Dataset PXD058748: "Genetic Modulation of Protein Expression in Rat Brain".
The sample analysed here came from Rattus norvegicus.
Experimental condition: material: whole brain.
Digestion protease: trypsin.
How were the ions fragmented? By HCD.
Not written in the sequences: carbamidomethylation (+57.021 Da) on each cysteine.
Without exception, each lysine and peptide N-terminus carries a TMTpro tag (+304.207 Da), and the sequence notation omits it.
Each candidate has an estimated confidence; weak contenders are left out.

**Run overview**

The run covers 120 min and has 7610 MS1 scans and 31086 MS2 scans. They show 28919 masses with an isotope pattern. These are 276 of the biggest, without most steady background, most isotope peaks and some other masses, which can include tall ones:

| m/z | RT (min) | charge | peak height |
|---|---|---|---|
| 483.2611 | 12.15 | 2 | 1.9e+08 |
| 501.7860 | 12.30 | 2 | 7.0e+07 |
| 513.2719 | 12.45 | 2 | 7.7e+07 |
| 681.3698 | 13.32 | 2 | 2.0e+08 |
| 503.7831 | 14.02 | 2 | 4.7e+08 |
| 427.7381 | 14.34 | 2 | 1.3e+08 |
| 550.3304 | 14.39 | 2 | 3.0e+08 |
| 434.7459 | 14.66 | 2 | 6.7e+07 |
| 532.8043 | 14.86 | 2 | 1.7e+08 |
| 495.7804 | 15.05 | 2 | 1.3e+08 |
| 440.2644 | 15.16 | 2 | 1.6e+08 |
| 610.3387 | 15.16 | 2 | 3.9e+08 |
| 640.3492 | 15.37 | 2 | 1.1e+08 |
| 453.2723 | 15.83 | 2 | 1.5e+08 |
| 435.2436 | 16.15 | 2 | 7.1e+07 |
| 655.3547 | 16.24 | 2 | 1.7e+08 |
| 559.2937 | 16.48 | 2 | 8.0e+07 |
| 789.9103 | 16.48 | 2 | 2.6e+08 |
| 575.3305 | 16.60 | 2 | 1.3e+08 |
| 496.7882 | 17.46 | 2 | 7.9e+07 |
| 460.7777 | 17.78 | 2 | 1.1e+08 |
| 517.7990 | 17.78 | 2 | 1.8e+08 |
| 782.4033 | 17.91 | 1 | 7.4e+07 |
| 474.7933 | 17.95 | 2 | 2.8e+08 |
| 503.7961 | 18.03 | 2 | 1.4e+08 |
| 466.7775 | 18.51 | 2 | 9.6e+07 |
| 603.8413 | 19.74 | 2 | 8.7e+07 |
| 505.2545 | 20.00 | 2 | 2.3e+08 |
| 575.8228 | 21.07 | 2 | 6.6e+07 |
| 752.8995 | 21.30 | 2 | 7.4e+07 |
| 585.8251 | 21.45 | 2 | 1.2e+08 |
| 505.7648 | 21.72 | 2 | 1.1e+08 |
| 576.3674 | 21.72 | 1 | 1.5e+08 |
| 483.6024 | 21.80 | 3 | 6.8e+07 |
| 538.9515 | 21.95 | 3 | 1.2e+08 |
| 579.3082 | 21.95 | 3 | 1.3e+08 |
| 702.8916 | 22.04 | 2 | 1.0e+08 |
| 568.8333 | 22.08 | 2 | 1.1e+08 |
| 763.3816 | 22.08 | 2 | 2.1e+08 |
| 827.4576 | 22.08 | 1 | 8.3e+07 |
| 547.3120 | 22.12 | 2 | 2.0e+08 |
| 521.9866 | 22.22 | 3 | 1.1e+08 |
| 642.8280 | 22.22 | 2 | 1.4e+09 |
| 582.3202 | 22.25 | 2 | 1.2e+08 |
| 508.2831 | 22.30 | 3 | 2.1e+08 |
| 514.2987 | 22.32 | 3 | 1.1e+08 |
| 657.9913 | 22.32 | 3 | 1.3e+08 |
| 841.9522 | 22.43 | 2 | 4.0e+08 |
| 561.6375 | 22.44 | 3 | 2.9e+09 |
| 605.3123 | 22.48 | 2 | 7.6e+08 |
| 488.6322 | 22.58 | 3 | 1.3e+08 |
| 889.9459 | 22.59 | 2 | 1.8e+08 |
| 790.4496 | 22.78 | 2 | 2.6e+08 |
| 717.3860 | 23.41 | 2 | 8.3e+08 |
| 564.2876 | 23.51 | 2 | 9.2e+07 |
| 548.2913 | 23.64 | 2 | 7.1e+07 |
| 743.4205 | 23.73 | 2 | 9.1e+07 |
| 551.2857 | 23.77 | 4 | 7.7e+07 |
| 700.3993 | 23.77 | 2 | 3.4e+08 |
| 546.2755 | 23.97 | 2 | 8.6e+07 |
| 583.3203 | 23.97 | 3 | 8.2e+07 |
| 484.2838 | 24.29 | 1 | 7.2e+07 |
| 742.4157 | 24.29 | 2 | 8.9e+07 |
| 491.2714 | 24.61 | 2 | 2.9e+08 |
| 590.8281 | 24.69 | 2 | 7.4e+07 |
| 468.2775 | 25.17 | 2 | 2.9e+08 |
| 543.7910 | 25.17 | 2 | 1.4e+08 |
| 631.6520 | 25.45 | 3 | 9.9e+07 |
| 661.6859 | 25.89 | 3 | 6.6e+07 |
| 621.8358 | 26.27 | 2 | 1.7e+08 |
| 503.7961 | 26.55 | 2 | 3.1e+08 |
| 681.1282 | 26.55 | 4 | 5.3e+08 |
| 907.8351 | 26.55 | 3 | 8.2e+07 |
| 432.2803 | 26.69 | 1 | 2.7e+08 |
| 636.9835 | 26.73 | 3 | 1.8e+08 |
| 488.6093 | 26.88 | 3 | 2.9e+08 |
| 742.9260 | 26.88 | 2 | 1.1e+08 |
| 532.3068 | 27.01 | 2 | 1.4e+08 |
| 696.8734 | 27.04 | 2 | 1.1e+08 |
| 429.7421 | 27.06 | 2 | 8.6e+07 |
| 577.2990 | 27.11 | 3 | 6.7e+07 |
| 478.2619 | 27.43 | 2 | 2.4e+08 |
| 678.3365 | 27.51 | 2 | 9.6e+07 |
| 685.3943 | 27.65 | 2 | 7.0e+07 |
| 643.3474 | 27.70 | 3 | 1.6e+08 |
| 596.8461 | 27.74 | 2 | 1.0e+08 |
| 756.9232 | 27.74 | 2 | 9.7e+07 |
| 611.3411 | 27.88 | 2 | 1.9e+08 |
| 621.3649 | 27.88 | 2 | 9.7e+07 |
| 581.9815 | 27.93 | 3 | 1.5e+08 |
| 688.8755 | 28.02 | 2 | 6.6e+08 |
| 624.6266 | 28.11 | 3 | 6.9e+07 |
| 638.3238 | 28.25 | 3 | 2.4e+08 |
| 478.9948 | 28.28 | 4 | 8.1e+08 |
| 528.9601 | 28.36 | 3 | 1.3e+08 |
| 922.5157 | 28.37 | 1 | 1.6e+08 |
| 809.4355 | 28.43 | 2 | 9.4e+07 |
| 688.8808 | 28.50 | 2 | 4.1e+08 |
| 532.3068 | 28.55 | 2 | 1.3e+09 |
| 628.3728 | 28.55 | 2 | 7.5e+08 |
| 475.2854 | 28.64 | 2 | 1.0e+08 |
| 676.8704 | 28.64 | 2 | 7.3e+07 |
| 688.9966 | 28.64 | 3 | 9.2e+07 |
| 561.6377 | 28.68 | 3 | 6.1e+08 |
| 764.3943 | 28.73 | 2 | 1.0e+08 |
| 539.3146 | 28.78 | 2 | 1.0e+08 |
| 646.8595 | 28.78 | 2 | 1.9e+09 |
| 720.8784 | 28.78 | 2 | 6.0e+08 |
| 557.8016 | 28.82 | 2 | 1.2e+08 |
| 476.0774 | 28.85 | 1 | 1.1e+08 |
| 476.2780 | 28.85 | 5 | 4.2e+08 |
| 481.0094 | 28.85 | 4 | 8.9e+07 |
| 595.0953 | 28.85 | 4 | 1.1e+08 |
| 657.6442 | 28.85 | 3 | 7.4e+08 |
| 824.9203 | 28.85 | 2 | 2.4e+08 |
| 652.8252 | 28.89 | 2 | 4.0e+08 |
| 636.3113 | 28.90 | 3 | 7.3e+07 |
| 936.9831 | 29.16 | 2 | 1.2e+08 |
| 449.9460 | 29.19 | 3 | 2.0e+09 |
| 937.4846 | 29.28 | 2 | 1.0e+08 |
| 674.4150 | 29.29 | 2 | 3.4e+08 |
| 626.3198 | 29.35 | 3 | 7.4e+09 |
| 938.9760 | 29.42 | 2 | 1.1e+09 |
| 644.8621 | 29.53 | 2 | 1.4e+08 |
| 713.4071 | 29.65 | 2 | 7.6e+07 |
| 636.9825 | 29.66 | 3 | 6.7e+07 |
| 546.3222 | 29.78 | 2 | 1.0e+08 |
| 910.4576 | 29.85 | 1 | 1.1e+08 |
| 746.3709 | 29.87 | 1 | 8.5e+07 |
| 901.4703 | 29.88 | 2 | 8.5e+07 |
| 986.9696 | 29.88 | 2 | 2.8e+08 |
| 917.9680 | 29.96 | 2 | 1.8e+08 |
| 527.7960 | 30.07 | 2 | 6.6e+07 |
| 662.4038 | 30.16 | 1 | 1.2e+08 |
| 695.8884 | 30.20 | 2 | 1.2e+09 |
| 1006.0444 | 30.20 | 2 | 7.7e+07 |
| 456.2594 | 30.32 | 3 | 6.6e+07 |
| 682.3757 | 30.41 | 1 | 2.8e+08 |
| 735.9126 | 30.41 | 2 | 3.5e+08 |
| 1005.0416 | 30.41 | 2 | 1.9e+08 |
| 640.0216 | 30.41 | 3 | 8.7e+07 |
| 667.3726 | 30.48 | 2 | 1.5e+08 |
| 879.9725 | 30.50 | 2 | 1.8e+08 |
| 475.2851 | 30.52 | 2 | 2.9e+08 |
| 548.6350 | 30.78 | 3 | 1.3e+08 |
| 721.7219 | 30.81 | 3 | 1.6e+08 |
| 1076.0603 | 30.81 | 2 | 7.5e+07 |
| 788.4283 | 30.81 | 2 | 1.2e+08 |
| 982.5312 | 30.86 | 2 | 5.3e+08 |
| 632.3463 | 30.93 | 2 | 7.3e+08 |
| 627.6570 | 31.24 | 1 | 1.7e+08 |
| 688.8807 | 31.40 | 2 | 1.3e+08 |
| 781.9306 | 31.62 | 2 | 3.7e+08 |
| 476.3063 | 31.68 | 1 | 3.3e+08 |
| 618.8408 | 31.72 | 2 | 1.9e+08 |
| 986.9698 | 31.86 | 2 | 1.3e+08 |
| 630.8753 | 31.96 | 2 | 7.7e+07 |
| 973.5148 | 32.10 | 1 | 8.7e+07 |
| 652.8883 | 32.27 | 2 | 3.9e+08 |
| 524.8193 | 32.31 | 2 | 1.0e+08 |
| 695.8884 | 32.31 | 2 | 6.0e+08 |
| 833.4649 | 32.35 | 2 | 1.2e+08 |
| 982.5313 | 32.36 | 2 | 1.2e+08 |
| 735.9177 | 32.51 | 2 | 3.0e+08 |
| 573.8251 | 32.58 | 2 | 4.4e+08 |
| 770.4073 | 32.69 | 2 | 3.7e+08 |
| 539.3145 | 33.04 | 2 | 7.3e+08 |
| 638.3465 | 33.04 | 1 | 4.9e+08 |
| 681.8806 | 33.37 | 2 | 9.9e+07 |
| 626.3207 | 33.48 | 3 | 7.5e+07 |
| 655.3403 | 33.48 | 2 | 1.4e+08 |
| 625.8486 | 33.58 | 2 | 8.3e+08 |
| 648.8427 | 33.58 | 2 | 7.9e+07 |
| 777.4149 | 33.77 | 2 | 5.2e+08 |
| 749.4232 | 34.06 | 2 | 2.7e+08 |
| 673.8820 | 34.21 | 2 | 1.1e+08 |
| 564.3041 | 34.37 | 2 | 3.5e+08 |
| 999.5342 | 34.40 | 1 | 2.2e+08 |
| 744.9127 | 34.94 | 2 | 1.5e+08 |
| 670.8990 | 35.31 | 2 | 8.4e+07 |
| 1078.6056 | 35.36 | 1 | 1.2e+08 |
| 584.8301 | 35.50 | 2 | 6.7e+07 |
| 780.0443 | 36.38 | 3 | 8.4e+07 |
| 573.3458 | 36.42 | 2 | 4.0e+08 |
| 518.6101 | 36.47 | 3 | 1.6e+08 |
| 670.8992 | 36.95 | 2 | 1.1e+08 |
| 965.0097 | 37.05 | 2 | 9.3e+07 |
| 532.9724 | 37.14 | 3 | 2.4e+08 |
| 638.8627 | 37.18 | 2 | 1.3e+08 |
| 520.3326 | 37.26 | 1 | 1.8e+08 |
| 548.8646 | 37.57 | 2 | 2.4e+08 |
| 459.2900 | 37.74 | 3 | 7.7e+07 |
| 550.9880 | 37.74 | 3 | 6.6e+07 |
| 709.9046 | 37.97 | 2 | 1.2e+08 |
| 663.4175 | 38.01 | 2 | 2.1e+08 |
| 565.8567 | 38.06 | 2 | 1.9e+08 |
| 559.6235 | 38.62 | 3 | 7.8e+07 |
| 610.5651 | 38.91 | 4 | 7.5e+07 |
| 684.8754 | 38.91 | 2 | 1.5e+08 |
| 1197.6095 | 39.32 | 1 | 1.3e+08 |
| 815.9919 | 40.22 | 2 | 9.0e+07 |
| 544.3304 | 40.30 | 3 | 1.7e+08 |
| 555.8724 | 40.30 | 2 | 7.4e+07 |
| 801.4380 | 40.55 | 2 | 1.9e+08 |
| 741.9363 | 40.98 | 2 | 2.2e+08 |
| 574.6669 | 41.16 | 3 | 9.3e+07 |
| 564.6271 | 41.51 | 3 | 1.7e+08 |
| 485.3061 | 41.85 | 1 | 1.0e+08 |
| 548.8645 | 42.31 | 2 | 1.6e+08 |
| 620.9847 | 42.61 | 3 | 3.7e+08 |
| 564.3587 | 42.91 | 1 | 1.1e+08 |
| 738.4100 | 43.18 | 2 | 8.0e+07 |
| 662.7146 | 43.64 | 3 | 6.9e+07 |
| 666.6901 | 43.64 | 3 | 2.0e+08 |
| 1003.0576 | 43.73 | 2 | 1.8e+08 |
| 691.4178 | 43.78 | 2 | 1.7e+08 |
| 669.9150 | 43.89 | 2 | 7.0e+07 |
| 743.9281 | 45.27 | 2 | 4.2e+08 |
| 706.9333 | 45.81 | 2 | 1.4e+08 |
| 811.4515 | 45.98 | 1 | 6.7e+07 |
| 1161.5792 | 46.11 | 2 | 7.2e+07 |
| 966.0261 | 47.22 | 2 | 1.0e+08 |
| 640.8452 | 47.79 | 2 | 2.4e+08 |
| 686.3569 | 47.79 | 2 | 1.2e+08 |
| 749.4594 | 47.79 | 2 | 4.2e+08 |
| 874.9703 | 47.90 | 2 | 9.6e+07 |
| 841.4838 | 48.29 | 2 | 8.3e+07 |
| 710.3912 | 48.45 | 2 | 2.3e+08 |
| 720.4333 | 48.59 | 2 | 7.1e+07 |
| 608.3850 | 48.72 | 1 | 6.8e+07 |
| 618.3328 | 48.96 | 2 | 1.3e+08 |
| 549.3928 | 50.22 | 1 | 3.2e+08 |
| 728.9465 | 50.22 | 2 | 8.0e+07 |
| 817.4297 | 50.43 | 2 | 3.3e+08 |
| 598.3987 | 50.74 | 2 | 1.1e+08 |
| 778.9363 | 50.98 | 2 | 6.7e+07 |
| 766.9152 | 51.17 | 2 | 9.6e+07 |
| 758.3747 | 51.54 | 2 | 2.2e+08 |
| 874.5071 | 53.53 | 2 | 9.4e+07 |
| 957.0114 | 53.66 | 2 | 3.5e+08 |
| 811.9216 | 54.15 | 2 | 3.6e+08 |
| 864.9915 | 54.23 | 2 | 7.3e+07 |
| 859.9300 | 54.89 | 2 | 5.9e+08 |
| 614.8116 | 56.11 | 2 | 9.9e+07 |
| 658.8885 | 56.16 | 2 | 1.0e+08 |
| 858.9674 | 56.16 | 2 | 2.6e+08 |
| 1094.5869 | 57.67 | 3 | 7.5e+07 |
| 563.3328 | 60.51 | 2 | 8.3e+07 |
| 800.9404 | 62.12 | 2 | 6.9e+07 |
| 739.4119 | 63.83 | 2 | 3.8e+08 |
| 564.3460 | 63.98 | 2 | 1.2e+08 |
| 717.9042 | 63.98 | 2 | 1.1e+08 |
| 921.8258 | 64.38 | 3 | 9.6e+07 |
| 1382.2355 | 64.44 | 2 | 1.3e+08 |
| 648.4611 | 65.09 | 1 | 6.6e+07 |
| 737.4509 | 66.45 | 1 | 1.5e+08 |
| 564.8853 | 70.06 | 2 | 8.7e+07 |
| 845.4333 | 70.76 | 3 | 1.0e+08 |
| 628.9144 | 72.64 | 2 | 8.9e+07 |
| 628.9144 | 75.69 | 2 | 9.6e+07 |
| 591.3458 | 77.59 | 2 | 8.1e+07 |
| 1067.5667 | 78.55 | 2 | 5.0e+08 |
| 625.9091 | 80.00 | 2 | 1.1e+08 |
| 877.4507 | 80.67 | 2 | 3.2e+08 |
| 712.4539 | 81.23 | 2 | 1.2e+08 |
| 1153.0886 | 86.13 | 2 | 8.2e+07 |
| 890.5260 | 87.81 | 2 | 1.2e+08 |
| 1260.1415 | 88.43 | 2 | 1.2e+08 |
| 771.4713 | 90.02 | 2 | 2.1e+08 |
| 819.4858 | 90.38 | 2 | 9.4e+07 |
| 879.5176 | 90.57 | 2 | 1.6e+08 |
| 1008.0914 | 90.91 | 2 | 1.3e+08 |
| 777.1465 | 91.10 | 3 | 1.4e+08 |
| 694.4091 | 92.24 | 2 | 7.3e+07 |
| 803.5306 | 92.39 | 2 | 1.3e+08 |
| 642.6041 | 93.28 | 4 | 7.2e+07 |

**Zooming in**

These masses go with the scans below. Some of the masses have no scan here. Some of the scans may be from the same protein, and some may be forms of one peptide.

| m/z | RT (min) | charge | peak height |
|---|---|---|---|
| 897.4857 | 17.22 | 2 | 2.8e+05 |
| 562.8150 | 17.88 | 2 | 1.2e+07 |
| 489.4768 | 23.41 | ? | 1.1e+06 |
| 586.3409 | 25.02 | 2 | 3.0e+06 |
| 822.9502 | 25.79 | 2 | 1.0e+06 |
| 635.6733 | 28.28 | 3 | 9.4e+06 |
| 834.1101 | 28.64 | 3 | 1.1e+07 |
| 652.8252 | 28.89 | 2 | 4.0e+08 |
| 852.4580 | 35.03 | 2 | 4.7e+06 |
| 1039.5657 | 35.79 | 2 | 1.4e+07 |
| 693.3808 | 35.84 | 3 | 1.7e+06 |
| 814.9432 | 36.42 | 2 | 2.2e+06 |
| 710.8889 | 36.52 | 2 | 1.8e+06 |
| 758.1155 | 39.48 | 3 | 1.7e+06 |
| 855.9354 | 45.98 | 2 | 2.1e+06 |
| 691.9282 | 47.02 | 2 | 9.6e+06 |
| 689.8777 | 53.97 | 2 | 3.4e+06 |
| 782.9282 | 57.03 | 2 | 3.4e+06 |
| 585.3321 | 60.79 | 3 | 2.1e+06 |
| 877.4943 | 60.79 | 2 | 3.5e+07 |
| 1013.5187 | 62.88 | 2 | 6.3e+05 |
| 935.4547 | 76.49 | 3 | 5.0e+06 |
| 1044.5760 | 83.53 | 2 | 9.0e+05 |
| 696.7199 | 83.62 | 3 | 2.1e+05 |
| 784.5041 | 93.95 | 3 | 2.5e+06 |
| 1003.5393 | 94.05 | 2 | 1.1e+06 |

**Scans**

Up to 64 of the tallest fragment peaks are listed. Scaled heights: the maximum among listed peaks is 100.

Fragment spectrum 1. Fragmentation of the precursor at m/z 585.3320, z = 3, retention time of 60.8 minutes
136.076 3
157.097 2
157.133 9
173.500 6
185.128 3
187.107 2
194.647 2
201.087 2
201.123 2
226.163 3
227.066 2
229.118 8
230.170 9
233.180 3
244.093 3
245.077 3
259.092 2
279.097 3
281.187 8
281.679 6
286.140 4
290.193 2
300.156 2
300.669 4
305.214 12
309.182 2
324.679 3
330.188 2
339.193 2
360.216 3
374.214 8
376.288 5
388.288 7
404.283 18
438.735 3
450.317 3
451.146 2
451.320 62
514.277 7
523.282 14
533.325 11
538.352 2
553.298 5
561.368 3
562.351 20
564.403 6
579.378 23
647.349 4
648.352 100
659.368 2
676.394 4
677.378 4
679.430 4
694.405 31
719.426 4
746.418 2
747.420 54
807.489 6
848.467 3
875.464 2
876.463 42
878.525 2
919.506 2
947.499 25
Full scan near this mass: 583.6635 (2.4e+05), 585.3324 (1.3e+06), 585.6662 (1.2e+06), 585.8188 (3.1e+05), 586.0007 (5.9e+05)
Leading candidate: VEDVEALDQK
Certainty: confident
Next best: n/a
Peak identities: 451.320 (y1); 226.163 (y1^2+); 579.378 (y2); 290.193 (y2^2+); 694.405 (y3); 807.489 (y4); 878.525 (y5); 404.283 (b1); 533.325 (b2); 648.352 (b3); 747.420 (b4); 876.463 (b5); 947.499 (b6); 561.368 (y2-H2O); 562.351 (y2-NH3); 281.679 (y2-NH3^2+); 676.394 (y3-H2O); 677.378 (y3-NH3); 339.193 (y3-NH3^2+); 376.288 (a1); 719.426 (a4); 848.467 (a5); 919.506 (a6); 157.133 (AL-CO internal); 185.128 (AL internal); 201.087 (EA internal); 201.123 (VE-CO internal); 227.066 (ED-H2O internal); 229.118 (VE internal); 244.093 (DQ internal); 245.077 (ED internal); 300.156 (VEA internal); 305.214 (intact tag)

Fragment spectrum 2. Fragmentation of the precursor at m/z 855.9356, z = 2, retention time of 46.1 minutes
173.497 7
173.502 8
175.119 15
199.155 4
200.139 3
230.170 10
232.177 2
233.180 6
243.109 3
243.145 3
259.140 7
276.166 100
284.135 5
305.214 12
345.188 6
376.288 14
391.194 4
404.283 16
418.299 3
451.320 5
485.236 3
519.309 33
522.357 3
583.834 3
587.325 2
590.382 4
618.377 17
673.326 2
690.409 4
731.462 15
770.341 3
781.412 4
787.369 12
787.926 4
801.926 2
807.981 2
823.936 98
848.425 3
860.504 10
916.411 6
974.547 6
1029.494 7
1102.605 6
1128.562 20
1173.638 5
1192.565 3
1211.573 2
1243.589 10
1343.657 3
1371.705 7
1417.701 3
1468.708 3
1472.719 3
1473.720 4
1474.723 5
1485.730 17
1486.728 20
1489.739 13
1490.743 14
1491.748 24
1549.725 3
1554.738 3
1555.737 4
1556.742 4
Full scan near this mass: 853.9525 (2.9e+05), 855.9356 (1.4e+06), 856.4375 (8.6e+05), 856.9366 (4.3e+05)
Leading candidate: VDVLENQAM(ox)DTR
Certainty: confident
Next best: n/a
Peak identities: 175.119 (y1); 276.166 (y2); 391.194 (y3); 1192.565 (y10); 404.283 (b1); 519.309 (b2); 618.377 (b3); 731.462 (b4); 860.504 (b5); 974.547 (b6); 1102.605 (b7); 1173.638 (b8); 259.140 (y2-NH3); 673.326 (y6-CH4SO); 787.369 (y7-CH4SO); 916.411 (y8-CH4SO); 1029.494 (y9-CH4SO); 1128.562 (y10-CH4SO); 1243.589 (y11-CH4SO); 1371.705 (b10-CH4SO); 1417.701 (b10-H2O); 376.288 (a1); 590.382 (a3); 823.936 (prec-CH4SO^2+); 485.236 (LENQ internal); 305.214 (intact tag)

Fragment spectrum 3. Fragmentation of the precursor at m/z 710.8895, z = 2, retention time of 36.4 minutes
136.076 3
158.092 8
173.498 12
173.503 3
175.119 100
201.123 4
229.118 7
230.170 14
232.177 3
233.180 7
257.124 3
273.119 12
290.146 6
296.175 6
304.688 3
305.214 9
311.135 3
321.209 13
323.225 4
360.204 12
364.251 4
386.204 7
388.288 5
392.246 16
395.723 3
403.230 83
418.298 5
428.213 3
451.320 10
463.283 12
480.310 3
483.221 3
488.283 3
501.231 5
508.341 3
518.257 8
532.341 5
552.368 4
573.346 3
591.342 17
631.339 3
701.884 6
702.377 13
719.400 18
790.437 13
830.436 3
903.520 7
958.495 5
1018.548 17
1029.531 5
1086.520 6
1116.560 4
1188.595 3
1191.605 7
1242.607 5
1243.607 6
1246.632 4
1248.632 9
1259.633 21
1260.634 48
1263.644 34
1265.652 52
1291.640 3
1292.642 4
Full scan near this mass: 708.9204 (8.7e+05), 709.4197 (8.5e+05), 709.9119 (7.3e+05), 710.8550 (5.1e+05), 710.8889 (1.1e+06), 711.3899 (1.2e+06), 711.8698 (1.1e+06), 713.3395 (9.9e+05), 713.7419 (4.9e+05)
Leading candidate: SAQQALDLDR
Certainty: confident
Next best: n/a
Peak identities: 175.119 (y1); 290.146 (y2); 403.230 (y3); 518.257 (y4); 631.339 (y5); 702.377 (y6); 830.436 (y7); 958.495 (y8); 1029.531 (y9); 392.246 (b1); 463.283 (b2); 591.342 (b3); 719.400 (b4); 790.437 (b5); 903.520 (b6); 1018.548 (b7); 158.092 (y1-NH3); 273.119 (y2-NH3); 386.204 (y3-NH3); 501.231 (y4-NH3); 364.251 (a1); 701.884 (prec-H2O^2+); 201.123 (LD-CO internal); 229.118 (LD internal); 257.124 (QQ internal); 428.213 (QALD internal); 305.214 (intact tag)

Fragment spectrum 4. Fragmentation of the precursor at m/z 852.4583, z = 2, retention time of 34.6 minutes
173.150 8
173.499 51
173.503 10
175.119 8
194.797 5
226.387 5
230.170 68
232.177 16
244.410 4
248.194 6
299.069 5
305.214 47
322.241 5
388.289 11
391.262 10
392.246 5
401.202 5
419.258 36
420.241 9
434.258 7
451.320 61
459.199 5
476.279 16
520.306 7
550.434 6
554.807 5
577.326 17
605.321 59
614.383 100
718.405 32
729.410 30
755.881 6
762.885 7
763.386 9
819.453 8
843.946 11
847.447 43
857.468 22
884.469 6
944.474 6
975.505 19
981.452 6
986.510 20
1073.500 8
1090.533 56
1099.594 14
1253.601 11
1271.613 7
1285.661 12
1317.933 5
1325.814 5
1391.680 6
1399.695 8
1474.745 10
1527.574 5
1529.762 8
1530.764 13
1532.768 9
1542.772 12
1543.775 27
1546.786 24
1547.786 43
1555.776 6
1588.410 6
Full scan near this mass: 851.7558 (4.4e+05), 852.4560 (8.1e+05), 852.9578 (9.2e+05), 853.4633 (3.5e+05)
Leading candidate: NGELEQDYK
Certainty: confident
Next best: n/a
Peak identities: 451.320 (y1); 614.383 (y2); 729.410 (y3); 857.468 (y4); 986.510 (y5); 1099.594 (y6); 1285.661 (y8); 419.258 (b1); 476.279 (b2); 605.321 (b3); 718.405 (b4); 847.447 (b5); 975.505 (b6); 1090.533 (b7); 1253.601 (b8); 1073.500 (b7-NH3); 391.262 (a1); 577.326 (a3); 819.453 (a5); 843.946 (prec-NH3^2+); 305.214 (intact tag)

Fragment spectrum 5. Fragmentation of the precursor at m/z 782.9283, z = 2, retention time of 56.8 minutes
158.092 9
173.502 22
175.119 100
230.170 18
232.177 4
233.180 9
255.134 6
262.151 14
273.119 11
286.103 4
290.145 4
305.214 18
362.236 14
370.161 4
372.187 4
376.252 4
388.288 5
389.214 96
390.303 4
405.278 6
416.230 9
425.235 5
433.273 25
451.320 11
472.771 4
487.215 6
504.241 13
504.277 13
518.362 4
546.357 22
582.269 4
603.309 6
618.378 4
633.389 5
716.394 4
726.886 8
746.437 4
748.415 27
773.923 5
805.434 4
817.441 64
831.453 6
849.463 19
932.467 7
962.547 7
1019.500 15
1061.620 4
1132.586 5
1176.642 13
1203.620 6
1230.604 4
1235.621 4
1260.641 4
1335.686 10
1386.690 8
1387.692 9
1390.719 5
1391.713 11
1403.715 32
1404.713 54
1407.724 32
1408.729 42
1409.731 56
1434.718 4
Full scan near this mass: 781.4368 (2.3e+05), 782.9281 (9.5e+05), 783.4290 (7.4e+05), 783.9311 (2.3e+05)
Leading candidate: GAISDTIVDVDR
Certainty: confident
Next best: n/a
Peak identities: 175.119 (y1); 290.145 (y2); 389.214 (y3); 504.241 (y4); 603.309 (y5); 716.394 (y6); 817.441 (y7); 932.467 (y8); 1019.500 (y9); 1132.586 (y10); 1203.620 (y11); 362.236 (b1); 433.273 (b2); 546.357 (b3); 633.389 (b4); 748.415 (b5); 849.463 (b6); 962.547 (b7); 1061.620 (b8); 1176.642 (b9); 158.092 (y1-NH3); 273.119 (y2-NH3); 372.187 (y3-NH3); 487.215 (y4-NH3); 831.453 (b6-H2O); 405.278 (a2); 518.362 (a3); 773.923 (prec-H2O^2+); 305.214 (intact tag)

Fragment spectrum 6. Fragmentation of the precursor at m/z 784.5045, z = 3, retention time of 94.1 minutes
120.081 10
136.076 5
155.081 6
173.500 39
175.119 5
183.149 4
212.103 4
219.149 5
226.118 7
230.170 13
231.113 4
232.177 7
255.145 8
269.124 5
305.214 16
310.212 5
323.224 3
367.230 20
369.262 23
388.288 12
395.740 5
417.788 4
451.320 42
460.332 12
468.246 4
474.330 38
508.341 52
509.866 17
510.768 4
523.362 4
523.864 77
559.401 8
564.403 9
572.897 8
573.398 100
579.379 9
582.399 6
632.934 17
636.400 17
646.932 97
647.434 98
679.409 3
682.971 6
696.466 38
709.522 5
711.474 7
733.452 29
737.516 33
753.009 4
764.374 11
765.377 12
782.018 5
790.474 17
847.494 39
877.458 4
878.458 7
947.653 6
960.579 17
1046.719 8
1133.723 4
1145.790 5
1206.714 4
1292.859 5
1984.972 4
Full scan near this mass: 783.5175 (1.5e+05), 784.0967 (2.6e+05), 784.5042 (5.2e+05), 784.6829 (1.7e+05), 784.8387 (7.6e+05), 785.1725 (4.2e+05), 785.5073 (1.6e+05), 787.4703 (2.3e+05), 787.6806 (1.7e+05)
Leading candidate: KPLVVFVLGGPGAGK
Certainty: confident
Next best: n/a
Peak identities: 451.320 (y1); 508.341 (y2); 579.379 (y3); 636.400 (y4); 733.452 (y5); 367.230 (y5^2+); 790.474 (y6); 395.740 (y6^2+); 847.494 (y7); 960.579 (y8); 1206.714 (y10); 737.516 (b1); 369.262 (b1^2+); 417.788 (b2^2+); 947.653 (b3); 474.330 (b3^2+); 1046.719 (b4); 523.864 (b4^2+); 1145.790 (b5); 573.398 (b5^2+); 1292.859 (b6); 646.932 (b6^2+); 696.466 (b7^2+); 753.009 (b8^2+); 709.522 (a1); 155.081 (GP internal); 212.103 (GGP internal); 226.118 (PGA internal); 269.124 (GGPG internal); 310.212 (PLV internal); 120.081 (immonium F); 305.214 (intact tag); 647.434 (b6^2+ M+1)

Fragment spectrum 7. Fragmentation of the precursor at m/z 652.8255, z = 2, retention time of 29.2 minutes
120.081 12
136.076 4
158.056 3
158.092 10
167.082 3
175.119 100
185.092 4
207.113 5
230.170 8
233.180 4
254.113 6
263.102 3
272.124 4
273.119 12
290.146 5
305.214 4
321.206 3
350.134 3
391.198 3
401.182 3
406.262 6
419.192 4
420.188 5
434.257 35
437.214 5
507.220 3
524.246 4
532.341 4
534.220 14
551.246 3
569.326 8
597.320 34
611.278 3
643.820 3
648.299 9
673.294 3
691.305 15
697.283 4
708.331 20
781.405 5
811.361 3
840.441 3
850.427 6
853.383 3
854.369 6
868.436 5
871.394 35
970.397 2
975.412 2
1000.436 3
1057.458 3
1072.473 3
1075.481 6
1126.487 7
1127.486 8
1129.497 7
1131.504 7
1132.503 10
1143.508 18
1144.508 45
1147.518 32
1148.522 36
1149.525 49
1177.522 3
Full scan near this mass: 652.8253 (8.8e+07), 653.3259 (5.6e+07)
Leading candidate: EYPSSFDR
Certainty: confident
Next best: n/a
Peak identities: 175.119 (y1); 290.146 (y2); 437.214 (y3); 524.246 (y4); 611.278 (y5); 708.331 (y6); 871.394 (y7); 434.257 (b1); 597.320 (b2); 781.405 (b4); 868.436 (b5); 158.092 (y1-NH3); 273.119 (y2-NH3); 420.188 (y3-NH3); 507.220 (y4-NH3); 254.113 (y4-NH3^2+); 691.305 (y6-NH3); 853.383 (y7-H2O); 854.369 (y7-NH3); 850.427 (b5-H2O); 406.262 (a1); 569.326 (a2); 840.441 (a5); 643.820 (prec-H2O^2+); 167.082 (PS-H2O internal); 185.092 (PS internal); 263.102 (FD internal); 272.124 (PSS internal); 350.134 (SFD internal); 419.192 (PSSF internal); 534.220 (PSSFD internal); 120.081 (immonium F); 136.076 (immonium Y); 305.214 (intact tag)

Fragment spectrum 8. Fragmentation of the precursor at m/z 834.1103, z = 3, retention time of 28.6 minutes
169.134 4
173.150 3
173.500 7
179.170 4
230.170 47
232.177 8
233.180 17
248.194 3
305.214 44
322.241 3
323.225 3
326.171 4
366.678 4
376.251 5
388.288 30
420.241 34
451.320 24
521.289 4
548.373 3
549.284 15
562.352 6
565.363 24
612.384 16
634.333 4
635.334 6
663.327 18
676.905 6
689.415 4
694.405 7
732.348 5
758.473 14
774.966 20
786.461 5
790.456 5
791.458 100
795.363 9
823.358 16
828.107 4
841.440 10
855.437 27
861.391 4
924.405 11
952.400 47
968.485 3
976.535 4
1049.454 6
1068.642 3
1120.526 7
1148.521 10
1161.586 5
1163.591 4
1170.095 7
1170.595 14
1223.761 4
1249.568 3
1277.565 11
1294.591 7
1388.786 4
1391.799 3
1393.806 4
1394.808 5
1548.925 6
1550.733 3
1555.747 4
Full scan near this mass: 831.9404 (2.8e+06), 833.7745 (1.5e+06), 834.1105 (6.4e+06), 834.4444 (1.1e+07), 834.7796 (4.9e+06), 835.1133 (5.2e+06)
Leading candidate: DENCEPVEKPENK
Certainty: confident
Next best: n/a
Peak identities: 451.320 (y1); 565.363 (y2); 694.405 (y3); 791.458 (y4); 1223.761 (y5); 612.384 (y5^2+); 676.905 (y6^2+); 1548.925 (y8); 774.966 (y8^2+); 420.241 (b1); 549.284 (b2); 663.327 (b3); 823.358 (b4); 952.400 (b5); 1049.454 (b6); 1148.521 (b7); 1277.565 (b8); 855.437 (b9^2+); 968.485 (b11^2+); 521.289 (a2); 635.334 (a3); 795.363 (a4); 924.405 (a5); 1120.526 (a7); 1249.568 (a8); 828.107 (prec-H2O^3+); 326.171 (EPV internal); 562.352 (EK internal); 758.473 (PVEK internal); 305.214 (intact tag)

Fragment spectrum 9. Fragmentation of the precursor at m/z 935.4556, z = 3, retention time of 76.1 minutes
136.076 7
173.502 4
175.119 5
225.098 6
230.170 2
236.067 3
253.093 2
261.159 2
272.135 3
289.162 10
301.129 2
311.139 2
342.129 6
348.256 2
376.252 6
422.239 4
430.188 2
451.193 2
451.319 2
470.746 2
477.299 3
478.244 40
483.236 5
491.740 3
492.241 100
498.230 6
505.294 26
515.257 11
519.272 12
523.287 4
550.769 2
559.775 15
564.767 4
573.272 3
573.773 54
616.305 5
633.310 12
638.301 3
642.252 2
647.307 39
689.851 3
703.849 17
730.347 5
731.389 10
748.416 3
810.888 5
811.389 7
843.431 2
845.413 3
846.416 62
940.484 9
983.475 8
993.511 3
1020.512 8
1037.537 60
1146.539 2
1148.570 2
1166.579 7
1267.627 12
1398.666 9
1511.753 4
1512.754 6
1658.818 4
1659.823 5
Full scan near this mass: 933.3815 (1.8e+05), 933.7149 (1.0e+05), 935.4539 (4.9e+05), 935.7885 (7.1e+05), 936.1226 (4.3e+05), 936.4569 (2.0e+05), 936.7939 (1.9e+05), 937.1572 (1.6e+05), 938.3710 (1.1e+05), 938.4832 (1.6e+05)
Leading candidate: AEPEDHYFLMTEPPLNTPENR
Certainty: confident
Next best: n/a
Peak identities: 175.119 (y1); 289.162 (y2); 515.257 (y4); 616.305 (y5); 730.347 (y6); 843.431 (y7); 940.484 (y8); 470.746 (y8^2+); 1037.537 (y9); 519.272 (y9^2+); 1166.579 (y10); 1267.627 (y11); 1398.666 (y12); 1511.753 (y13); 1658.818 (y14); 376.252 (b1); 505.294 (b2); 731.389 (b4); 846.416 (b5); 983.475 (b6); 492.241 (b6^2+); 1146.539 (b7); 573.773 (b7^2+); 647.307 (b8^2+); 703.849 (b9^2+); 272.135 (y2-NH3); 498.230 (y4-NH3); 1020.512 (y9-NH3); 1148.570 (y10-H2O); 483.236 (b6-H2O^2+); 564.767 (b7-H2O^2+); 638.301 (b8-H2O^2+); 810.888 (b11-H2O^2+); 348.256 (a1); 477.299 (a2); 225.098 (DH-CO internal); 253.093 (DH internal); 261.159 (FL internal); 301.129 (HY internal); 311.139 (YF internal); 342.129 (PED internal); 422.239 (PPLN internal); 523.287 (PPLNT internal); 642.252 (PEDHY internal); 136.076 (immonium Y); 811.389 (b11-H2O^2+ M+1); 1512.754 (y13 M+1); 1659.823 (y14 M+1)

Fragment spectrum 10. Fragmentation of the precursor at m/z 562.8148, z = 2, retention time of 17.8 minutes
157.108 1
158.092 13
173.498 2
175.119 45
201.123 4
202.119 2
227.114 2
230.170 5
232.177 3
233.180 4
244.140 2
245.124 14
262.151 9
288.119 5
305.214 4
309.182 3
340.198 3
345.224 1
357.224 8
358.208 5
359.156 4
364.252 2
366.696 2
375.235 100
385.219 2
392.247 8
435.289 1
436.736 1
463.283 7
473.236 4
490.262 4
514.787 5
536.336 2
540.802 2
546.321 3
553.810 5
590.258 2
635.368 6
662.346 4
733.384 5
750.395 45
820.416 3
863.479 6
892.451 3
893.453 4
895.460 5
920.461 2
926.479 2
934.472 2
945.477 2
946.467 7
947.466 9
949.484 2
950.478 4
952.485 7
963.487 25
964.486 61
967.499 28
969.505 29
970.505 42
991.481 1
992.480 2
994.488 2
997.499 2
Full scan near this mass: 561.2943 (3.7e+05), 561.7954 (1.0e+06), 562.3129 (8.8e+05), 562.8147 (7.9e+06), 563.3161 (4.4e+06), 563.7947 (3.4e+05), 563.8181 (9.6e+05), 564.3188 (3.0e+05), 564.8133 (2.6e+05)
Leading candidate: SATADLSR
Certainty: confident
Next best: n/a
Peak identities: 175.119 (y1); 262.151 (y2); 375.235 (y3); 490.262 (y4); 662.346 (y6); 733.384 (y7); 392.247 (b1); 463.283 (b2); 635.368 (b4); 750.395 (b5); 863.479 (b6); 157.108 (y1-H2O); 158.092 (y1-NH3); 244.140 (y2-H2O); 245.124 (y2-NH3); 357.224 (y3-H2O); 358.208 (y3-NH3); 473.236 (y4-NH3); 546.321 (b3-H2O); 364.252 (a1); 435.289 (a2); 536.336 (a3); 553.810 (prec-H2O^2+); 201.123 (LS internal); 288.119 (TAD internal); 359.156 (ATAD internal); 305.214 (intact tag)

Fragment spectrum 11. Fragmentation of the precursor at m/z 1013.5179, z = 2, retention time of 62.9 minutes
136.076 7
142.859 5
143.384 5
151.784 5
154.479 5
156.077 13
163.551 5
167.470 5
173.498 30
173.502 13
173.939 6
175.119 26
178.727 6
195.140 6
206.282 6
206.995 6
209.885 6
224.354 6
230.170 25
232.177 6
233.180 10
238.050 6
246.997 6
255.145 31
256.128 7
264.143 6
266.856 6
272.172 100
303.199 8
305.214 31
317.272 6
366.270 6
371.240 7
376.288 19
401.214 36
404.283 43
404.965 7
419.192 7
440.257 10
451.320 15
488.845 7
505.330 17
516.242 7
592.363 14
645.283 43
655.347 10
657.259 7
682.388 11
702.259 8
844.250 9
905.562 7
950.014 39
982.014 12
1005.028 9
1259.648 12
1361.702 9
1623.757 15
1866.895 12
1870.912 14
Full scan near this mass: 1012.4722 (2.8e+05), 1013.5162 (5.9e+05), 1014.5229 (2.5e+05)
Leading candidate: VTSPTTYVLDEDEPR
Certainty: confident
Next best: n/a
Peak identities: 175.119 (y1); 272.172 (y2); 401.214 (y3); 516.242 (y4); 645.283 (y5); 404.283 (b1); 505.330 (b2); 592.363 (b3); 255.145 (y2-NH3); 376.288 (a1); 136.076 (immonium Y); 305.214 (intact tag)

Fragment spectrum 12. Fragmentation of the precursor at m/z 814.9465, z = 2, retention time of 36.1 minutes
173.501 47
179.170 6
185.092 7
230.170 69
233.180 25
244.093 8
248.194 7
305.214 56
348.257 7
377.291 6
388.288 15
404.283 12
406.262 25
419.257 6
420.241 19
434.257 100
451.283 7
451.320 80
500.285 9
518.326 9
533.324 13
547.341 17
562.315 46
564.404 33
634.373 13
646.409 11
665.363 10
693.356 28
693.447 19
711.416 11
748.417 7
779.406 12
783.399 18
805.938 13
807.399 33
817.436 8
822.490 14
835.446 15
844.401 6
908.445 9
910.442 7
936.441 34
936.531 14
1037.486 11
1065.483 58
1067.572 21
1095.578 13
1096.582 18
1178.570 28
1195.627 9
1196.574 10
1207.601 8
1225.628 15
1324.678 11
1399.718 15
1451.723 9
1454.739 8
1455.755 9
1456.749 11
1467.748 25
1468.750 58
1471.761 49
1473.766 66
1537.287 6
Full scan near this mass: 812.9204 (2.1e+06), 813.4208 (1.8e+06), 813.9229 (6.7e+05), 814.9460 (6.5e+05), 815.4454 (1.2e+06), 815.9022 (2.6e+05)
Leading candidate: EQMNEELK
Certainty: confident
Next best: n/a
Peak identities: 451.320 (y1); 564.404 (y2); 693.447 (y3); 822.490 (y4); 936.531 (y5); 1067.572 (y6); 1195.627 (y7); 434.257 (b1); 562.315 (b2); 693.356 (b3); 807.399 (b4); 936.441 (b5); 1065.483 (b6); 1178.570 (b7); 406.262 (a1); 665.363 (a3); 779.406 (a4); 908.445 (a5); 1037.486 (a6); 805.938 (prec-H2O^2+); 244.093 (NE internal); 305.214 (intact tag)

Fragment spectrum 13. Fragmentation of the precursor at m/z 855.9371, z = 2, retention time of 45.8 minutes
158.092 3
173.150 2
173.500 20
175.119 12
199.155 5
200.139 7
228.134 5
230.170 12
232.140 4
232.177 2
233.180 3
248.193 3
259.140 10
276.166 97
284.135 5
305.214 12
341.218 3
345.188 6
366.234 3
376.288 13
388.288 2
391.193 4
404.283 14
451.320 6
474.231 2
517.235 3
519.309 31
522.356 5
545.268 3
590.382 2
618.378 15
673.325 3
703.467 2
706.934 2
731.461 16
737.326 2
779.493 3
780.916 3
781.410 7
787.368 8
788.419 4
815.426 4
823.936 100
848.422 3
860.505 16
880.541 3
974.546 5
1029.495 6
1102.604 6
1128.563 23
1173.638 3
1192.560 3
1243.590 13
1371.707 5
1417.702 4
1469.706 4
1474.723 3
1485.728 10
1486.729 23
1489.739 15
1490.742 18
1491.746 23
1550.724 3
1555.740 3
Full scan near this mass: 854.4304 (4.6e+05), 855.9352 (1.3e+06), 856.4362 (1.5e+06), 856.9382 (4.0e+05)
Same precursor as scan 2 and at about the same time. The peaks in common include that scan's b5, b6, b7, b8, y1, y2, y3 and y10.
Leading candidate: VDVLENQAM(ox)DTR
Certainty: confident
Next best: n/a
Peak identities: 175.119 (y1); 276.166 (y2); 391.193 (y3); 737.326 (y6); 1192.560 (y10); 404.283 (b1); 519.309 (b2); 618.378 (b3); 731.461 (b4); 860.505 (b5); 974.546 (b6); 1102.604 (b7); 1173.638 (b8); 158.092 (y1-NH3); 259.140 (y2-NH3); 474.231 (y4-CH4SO); 545.268 (y5-CH4SO); 673.325 (y6-CH4SO); 787.368 (y7-CH4SO); 1029.495 (y9-CH4SO); 1128.563 (y10-CH4SO); 1243.590 (y11-CH4SO); 1371.707 (b10-CH4SO); 1417.702 (b10-H2O); 376.288 (a1); 590.382 (a3); 703.467 (a4); 823.936 (prec-CH4SO^2+); 305.214 (intact tag)

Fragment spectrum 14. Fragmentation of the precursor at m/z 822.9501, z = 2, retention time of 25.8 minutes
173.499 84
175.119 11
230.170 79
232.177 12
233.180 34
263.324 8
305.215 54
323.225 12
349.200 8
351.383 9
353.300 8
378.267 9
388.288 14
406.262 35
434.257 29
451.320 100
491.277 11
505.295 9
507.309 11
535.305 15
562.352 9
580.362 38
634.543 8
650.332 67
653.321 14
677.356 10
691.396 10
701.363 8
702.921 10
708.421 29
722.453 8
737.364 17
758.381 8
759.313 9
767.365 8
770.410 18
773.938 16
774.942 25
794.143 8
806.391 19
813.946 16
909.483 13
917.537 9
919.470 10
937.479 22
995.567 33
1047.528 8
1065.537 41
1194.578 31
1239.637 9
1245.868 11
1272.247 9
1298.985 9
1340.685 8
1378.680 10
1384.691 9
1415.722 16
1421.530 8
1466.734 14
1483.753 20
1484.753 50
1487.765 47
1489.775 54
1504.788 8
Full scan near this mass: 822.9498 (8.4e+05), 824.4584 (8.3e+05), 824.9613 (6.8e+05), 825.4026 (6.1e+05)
Leading candidate: TEDSSLQEK
Certainty: confident
Next best: n/a
Peak identities: 451.320 (y1); 580.362 (y2); 708.421 (y3); 995.567 (y6); 1239.637 (y8); 406.262 (b1); 535.305 (b2); 650.332 (b3); 737.364 (b4); 937.479 (b6); 1065.537 (b7); 1194.578 (b8); 562.352 (y2-H2O); 691.396 (y3-NH3); 806.391 (b5-H2O); 919.470 (b6-H2O); 1047.528 (b7-H2O); 378.267 (a1); 507.309 (a2); 909.483 (a6); 813.946 (prec-H2O^2+); 305.215 (intact tag)

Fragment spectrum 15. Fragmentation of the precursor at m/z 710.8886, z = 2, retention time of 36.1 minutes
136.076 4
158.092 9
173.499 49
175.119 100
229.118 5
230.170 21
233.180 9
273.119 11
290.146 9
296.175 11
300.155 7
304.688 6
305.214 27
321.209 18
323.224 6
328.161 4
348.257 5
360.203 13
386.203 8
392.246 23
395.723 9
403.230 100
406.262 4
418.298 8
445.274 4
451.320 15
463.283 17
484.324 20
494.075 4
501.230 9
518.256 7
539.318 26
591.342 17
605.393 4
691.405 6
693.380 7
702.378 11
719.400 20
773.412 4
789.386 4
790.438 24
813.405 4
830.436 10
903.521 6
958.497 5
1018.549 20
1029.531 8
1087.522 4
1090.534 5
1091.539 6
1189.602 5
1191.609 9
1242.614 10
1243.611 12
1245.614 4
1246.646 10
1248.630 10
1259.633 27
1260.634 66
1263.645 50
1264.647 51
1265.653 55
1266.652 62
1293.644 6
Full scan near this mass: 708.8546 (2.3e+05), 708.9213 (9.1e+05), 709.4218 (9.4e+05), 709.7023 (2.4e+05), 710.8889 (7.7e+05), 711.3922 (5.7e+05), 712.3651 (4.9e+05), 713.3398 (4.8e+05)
Same precursor as scan 3 and at about the same time. The peaks in common include that scan's y1, y2, y3, y4, y6, y7, y8 and y9.
Leading candidate: SAQQALDLDR
Certainty: confident
Next best: n/a
Peak identities: 175.119 (y1); 290.146 (y2); 403.230 (y3); 518.256 (y4); 702.378 (y6); 830.436 (y7); 958.497 (y8); 1029.531 (y9); 392.246 (b1); 463.283 (b2); 591.342 (b3); 719.400 (b4); 790.438 (b5); 903.521 (b6); 1018.549 (b7); 158.092 (y1-NH3); 273.119 (y2-NH3); 386.203 (y3-NH3); 501.230 (y4-NH3); 813.405 (y7-NH3); 445.274 (b2-H2O); 773.412 (b5-NH3); 691.405 (a4); 300.155 (ALD internal); 328.161 (AQQ internal); 305.214 (intact tag)

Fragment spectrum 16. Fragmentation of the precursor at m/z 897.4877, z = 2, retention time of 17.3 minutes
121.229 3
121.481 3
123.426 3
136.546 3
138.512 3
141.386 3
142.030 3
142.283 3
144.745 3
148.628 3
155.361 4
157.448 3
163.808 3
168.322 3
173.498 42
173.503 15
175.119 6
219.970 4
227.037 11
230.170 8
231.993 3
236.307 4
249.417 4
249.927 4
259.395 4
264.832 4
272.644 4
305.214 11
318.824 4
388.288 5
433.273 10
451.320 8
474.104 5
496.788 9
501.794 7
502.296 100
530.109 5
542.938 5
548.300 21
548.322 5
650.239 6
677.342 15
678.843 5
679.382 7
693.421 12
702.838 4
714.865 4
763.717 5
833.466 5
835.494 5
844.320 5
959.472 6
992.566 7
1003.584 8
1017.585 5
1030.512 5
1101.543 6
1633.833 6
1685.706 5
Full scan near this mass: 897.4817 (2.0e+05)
Leading candidate: QDEPGQAANQK
Certainty: confident
Next best: n/a
Peak identities: 451.320 (y1); 693.421 (y3); 835.494 (y5); 433.273 (b1); 548.300 (b2); 677.342 (b3); 959.472 (b6); 1030.512 (b7); 1101.543 (b8); 305.214 (intact tag)

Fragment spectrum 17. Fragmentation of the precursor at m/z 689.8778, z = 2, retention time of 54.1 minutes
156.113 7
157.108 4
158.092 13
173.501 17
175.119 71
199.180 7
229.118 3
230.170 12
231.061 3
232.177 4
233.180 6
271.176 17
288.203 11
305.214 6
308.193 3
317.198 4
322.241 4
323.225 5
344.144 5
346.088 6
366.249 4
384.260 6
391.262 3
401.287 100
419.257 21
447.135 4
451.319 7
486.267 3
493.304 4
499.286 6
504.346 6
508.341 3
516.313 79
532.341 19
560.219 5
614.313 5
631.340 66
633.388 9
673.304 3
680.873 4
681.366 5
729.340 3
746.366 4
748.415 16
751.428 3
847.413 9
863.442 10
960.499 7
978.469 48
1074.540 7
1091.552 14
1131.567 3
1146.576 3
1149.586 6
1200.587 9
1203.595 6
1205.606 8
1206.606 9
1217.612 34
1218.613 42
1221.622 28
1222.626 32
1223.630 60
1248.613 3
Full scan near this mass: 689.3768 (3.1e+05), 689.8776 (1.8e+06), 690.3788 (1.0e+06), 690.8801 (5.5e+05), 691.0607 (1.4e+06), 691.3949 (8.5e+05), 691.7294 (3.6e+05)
Leading candidate: GAVTDDEVIR
Certainty: confident
Next best: n/a
Peak identities: 175.119 (y1); 288.203 (y2); 516.313 (y4); 631.340 (y5); 746.366 (y6); 847.413 (y7); 532.341 (b3); 633.388 (b4); 748.415 (b5); 863.442 (b6); 1091.552 (b8); 157.108 (y1-H2O); 158.092 (y1-NH3); 271.176 (y2-NH3); 499.286 (y4-NH3); 614.313 (y5-NH3); 729.340 (y6-NH3); 504.346 (a3); 680.873 (prec-H2O^2+); 681.366 (prec-NH3^2+); 344.144 (DEV internal); 305.214 (intact tag)

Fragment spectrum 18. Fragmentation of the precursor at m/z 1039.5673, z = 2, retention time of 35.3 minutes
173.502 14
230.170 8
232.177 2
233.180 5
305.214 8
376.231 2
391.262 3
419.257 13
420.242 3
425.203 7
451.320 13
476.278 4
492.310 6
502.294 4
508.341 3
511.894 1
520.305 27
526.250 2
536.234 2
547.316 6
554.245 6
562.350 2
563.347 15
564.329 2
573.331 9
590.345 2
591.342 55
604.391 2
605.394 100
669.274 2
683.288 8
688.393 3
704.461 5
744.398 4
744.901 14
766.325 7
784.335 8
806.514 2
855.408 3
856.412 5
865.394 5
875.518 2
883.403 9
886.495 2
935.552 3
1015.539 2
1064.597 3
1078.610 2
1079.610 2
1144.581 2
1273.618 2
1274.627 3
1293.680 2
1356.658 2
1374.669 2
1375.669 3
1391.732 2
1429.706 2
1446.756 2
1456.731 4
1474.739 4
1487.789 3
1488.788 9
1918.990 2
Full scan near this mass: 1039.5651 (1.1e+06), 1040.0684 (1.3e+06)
Leading candidate: NTAPPTEEETVPGK
Certainty: confident
Next best: n/a
Peak identities: 451.320 (y1); 508.341 (y2); 605.394 (y3); 704.461 (y4); 1293.680 (y9); 1487.789 (y11); 744.398 (y11^2+); 419.257 (b1); 520.305 (b2); 591.342 (b3); 688.393 (b4); 886.495 (b6); 1015.539 (b7); 1144.581 (b8); 1273.618 (b9); 1374.669 (b10); 502.294 (b2-H2O); 573.331 (b3-H2O); 1356.658 (b10-H2O); 391.262 (a1); 492.310 (a2); 563.347 (a3); 425.203 (PPTE internal); 554.245 (PPTEE internal); 683.288 (PPTEEE internal); 305.214 (intact tag); 1375.669 (b10 M+1)

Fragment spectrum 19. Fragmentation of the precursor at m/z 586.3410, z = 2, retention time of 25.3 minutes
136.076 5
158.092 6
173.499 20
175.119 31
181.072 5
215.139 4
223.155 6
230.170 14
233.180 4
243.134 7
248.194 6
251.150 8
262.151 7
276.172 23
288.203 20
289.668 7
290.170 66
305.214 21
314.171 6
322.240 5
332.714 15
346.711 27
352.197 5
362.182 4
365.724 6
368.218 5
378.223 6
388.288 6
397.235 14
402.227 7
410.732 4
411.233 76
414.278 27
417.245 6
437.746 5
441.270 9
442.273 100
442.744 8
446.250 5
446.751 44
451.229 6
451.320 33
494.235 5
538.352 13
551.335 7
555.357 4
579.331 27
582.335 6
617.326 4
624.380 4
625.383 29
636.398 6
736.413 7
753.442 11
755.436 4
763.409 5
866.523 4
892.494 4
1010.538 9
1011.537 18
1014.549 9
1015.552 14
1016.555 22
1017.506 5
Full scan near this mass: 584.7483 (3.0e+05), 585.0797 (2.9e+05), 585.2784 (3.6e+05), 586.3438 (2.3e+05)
Leading candidate: HLAEELR
Certainty: possible
Next best: HIAEELR, possible
Leucine and isoleucine cannot be told apart here.
Peak identities (first sequence): 175.119 (y1); 288.203 (y2); 417.245 (y3); 617.326 (y5); 442.273 (b1); 555.357 (b2); 755.436 (b4); 378.223 (b4^2+); 442.744 (b5^2+); 158.092 (y1-NH3); 414.278 (a1); 314.171 (LAE internal); 305.214 (intact tag)
Apparently also in the isolation window: HHLEALQSSK, 3+, precursor 586.68. Ions: 451.320 (y1); 538.352 (y2); 579.331 (b2); 625.383 (y3); 753.442 (y4); 866.523 (y5); 892.494 (b5)

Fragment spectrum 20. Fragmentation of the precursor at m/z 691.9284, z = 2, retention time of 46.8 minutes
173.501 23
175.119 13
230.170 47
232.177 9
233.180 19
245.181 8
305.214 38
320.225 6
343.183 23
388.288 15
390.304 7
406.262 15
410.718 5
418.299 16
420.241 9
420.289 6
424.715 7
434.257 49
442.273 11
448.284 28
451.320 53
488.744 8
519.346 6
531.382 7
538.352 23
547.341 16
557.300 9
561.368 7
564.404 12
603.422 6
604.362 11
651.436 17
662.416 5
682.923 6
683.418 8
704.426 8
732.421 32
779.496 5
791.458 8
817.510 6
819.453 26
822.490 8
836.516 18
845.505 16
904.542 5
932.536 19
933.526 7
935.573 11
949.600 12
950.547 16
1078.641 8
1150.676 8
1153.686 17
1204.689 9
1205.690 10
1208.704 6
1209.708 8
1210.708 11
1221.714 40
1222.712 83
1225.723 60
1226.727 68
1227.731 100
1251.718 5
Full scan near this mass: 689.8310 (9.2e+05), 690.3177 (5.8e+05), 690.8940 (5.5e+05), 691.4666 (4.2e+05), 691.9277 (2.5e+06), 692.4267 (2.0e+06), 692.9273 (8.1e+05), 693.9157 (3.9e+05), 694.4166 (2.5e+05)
Leading candidate: ELGQLSK
Certainty: confident
Next best: n/a
Peak identities: 451.320 (y1); 538.352 (y2); 651.436 (y3); 779.496 (y4); 836.516 (y5); 949.600 (y6); 434.257 (b1); 547.341 (b2); 604.362 (b3); 732.421 (b4); 845.505 (b5); 932.536 (b6); 406.262 (a1); 519.346 (a2); 704.426 (a4); 817.510 (a5); 904.542 (a6); 682.923 (prec-H2O^2+); 683.418 (prec-NH3^2+); 305.214 (intact tag)

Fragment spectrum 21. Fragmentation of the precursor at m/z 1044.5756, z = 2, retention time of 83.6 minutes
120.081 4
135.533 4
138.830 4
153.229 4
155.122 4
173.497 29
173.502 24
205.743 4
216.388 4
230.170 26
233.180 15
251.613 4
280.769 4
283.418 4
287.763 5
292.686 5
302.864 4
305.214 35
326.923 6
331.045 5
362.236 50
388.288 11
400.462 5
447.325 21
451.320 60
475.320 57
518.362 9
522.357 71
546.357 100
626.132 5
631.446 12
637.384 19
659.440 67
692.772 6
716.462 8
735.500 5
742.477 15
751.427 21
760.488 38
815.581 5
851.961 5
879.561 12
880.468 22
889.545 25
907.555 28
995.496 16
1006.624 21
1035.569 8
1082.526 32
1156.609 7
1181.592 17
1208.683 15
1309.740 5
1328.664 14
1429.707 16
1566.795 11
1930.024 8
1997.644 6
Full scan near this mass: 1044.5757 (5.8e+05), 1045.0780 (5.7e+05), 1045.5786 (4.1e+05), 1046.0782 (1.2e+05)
Leading candidate: GLAITFVSDENDAK
Certainty: confident
Next best: n/a
Peak identities: 451.320 (y1); 522.357 (y2); 637.384 (y3); 751.427 (y4); 880.468 (y5); 995.496 (y6); 1082.526 (y7); 1181.592 (y8); 1328.664 (y9); 1429.707 (y10); 362.236 (b1); 475.320 (b2); 546.357 (b3); 659.440 (b4); 760.488 (b5); 907.555 (b6); 1006.624 (b7); 1208.683 (b9); 1566.795 (b12); 742.477 (b5-H2O); 889.545 (b6-H2O); 447.325 (a2); 518.362 (a3); 631.446 (a4); 879.561 (a6); 1035.569 (prec-H2O^2+); 120.081 (immonium F); 305.214 (intact tag)

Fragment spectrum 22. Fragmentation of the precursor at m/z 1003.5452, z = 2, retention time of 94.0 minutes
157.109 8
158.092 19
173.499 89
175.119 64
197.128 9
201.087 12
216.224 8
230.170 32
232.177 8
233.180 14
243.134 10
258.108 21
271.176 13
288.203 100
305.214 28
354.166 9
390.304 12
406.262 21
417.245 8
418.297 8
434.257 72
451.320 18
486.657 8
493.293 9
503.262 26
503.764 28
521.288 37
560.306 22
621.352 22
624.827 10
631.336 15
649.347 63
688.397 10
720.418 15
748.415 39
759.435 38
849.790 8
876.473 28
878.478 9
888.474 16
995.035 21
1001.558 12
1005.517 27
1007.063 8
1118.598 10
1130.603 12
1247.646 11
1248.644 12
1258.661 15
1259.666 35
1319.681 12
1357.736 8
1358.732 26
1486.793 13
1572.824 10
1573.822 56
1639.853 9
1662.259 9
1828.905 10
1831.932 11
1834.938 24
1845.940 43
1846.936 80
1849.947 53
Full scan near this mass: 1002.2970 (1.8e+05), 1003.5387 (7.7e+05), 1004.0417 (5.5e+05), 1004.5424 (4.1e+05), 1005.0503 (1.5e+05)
Leading candidate: ESQVQELEASLAELR
Certainty: probable
Next best: n/a
Peak identities: 175.119 (y1); 288.203 (y2); 417.245 (y3); 688.397 (y6); 759.435 (y7); 888.474 (y8); 1001.558 (y9); 1130.603 (y10); 1258.661 (y11); 1357.736 (y12); 1572.824 (y14); 434.257 (b1); 521.288 (b2); 649.347 (b3); 748.415 (b4); 876.473 (b5); 1005.517 (b6); 1118.598 (b7); 1247.646 (b8); 157.109 (y1-H2O); 158.092 (y1-NH3); 271.176 (y2-NH3); 631.336 (b3-H2O); 406.262 (a1); 493.293 (a2); 621.352 (a3); 720.418 (a4); 201.087 (EA internal); 243.134 (EL internal); 258.108 (QE internal); 305.214 (intact tag); 1248.644 (b8 M+1)

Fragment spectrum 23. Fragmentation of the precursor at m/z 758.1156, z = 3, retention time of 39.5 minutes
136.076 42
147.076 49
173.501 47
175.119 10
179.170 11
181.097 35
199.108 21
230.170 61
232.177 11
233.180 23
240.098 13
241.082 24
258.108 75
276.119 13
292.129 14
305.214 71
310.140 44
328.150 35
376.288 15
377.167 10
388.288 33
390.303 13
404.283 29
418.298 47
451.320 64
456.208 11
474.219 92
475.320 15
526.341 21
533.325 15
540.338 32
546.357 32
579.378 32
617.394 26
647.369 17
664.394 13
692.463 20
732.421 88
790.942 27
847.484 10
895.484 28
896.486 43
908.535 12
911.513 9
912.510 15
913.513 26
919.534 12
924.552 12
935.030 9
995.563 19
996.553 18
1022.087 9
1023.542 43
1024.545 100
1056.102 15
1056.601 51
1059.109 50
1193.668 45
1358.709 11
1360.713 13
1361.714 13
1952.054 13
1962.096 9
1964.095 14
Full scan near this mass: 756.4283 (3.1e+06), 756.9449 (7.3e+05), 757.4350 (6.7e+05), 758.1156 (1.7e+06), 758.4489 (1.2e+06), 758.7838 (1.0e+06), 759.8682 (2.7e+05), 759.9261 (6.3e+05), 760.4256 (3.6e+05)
Leading candidate: VENKPTSSELQK
Certainty: confident
Next best: n/a
Peak identities: 451.320 (y1); 579.378 (y2); 692.463 (y3); 908.535 (y5); 995.563 (y6); 1193.668 (y8); 935.030 (y11^2+); 404.283 (b1); 533.325 (b2); 647.369 (b3); 540.338 (b4^2+); 790.942 (b9^2+); 847.484 (b10^2+); 911.513 (b11^2+); 376.288 (a1); 305.214 (intact tag)

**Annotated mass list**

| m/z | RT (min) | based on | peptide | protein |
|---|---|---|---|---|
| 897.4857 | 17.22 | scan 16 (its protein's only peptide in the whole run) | QDEPGQAANQK | Arid2 (rests on one peptide) |
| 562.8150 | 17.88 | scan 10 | SATADLSR | Map4 |
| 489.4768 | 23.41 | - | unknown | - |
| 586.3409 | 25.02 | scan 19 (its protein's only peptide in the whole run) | HLAEELR (I or L uncertain) | Ccndbp1 (or a close relative) (rests on one peptide) |
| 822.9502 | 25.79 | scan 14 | TEDSSLQEK | Mical3 |
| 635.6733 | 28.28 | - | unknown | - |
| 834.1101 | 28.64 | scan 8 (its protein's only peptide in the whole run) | DENCEPVEKPENK | Fam114a2 (rests on one peptide) |
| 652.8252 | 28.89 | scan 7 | EYPSSFDR | Mtch2 |
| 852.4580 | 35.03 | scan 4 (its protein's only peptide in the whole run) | NGELEQDYK | Ig gamma-2C chain C region (P20762) (rests on one peptide) |
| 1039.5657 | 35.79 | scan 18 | NTAPPTEEETVPGK | Map4 |
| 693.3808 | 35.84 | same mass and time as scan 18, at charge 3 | NTAPPTEEETVPGK | Map4 |
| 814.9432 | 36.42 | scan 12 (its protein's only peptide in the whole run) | EQMNEELK | Kcnb1 (rests on one peptide) |
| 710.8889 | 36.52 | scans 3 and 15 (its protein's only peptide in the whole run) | SAQQALDLDR | Sart3 (rests on one peptide) |
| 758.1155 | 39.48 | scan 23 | VENKPTSSELQK | Pam |
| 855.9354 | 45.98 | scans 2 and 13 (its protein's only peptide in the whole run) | VDVLENQAM(ox)DTR | Gstm2 (rests on one peptide) |
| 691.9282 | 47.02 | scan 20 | ELGQLSK | Unc13a (or a close relative) |
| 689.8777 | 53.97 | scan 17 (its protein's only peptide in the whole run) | GAVTDDEVIR | Thoc7 (rests on one peptide) |
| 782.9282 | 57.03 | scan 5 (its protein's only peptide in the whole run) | GAISDTIVDVDR | Dhrs7b (rests on one peptide) |
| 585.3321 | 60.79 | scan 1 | VEDVEALDQK | Pygb |
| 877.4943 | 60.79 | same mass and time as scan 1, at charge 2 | VEDVEALDQK | Pygb |
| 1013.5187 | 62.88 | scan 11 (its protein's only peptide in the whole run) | VTSPTTYVLDEDEPR | Agtpbp1 (rests on one peptide) |
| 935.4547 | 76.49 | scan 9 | AEPEDHYFLMTEPPLNTPENR | a variant or close relative of Actr3 |
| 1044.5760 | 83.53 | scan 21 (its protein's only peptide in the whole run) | GLAITFVSDENDAK | Ddx39b (rests on one peptide) |
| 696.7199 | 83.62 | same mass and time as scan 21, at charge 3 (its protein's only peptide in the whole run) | GLAITFVSDENDAK | Ddx39b (rests on one peptide) |
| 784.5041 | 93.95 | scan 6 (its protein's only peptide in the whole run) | KPLVVFVLGGPGAGK | Cmpk1 (rests on one peptide) |
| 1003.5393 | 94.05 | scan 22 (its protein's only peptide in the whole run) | ESQVQELEASLAELR | Golga2 (rests on one peptide) |

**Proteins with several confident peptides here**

- Scans 10 and 18: 2 peptides of Microtubule-associated protein 4 (Map4, Q5M7W5). These scans cover residues 334-347 and 827-834 of its 1057 residues.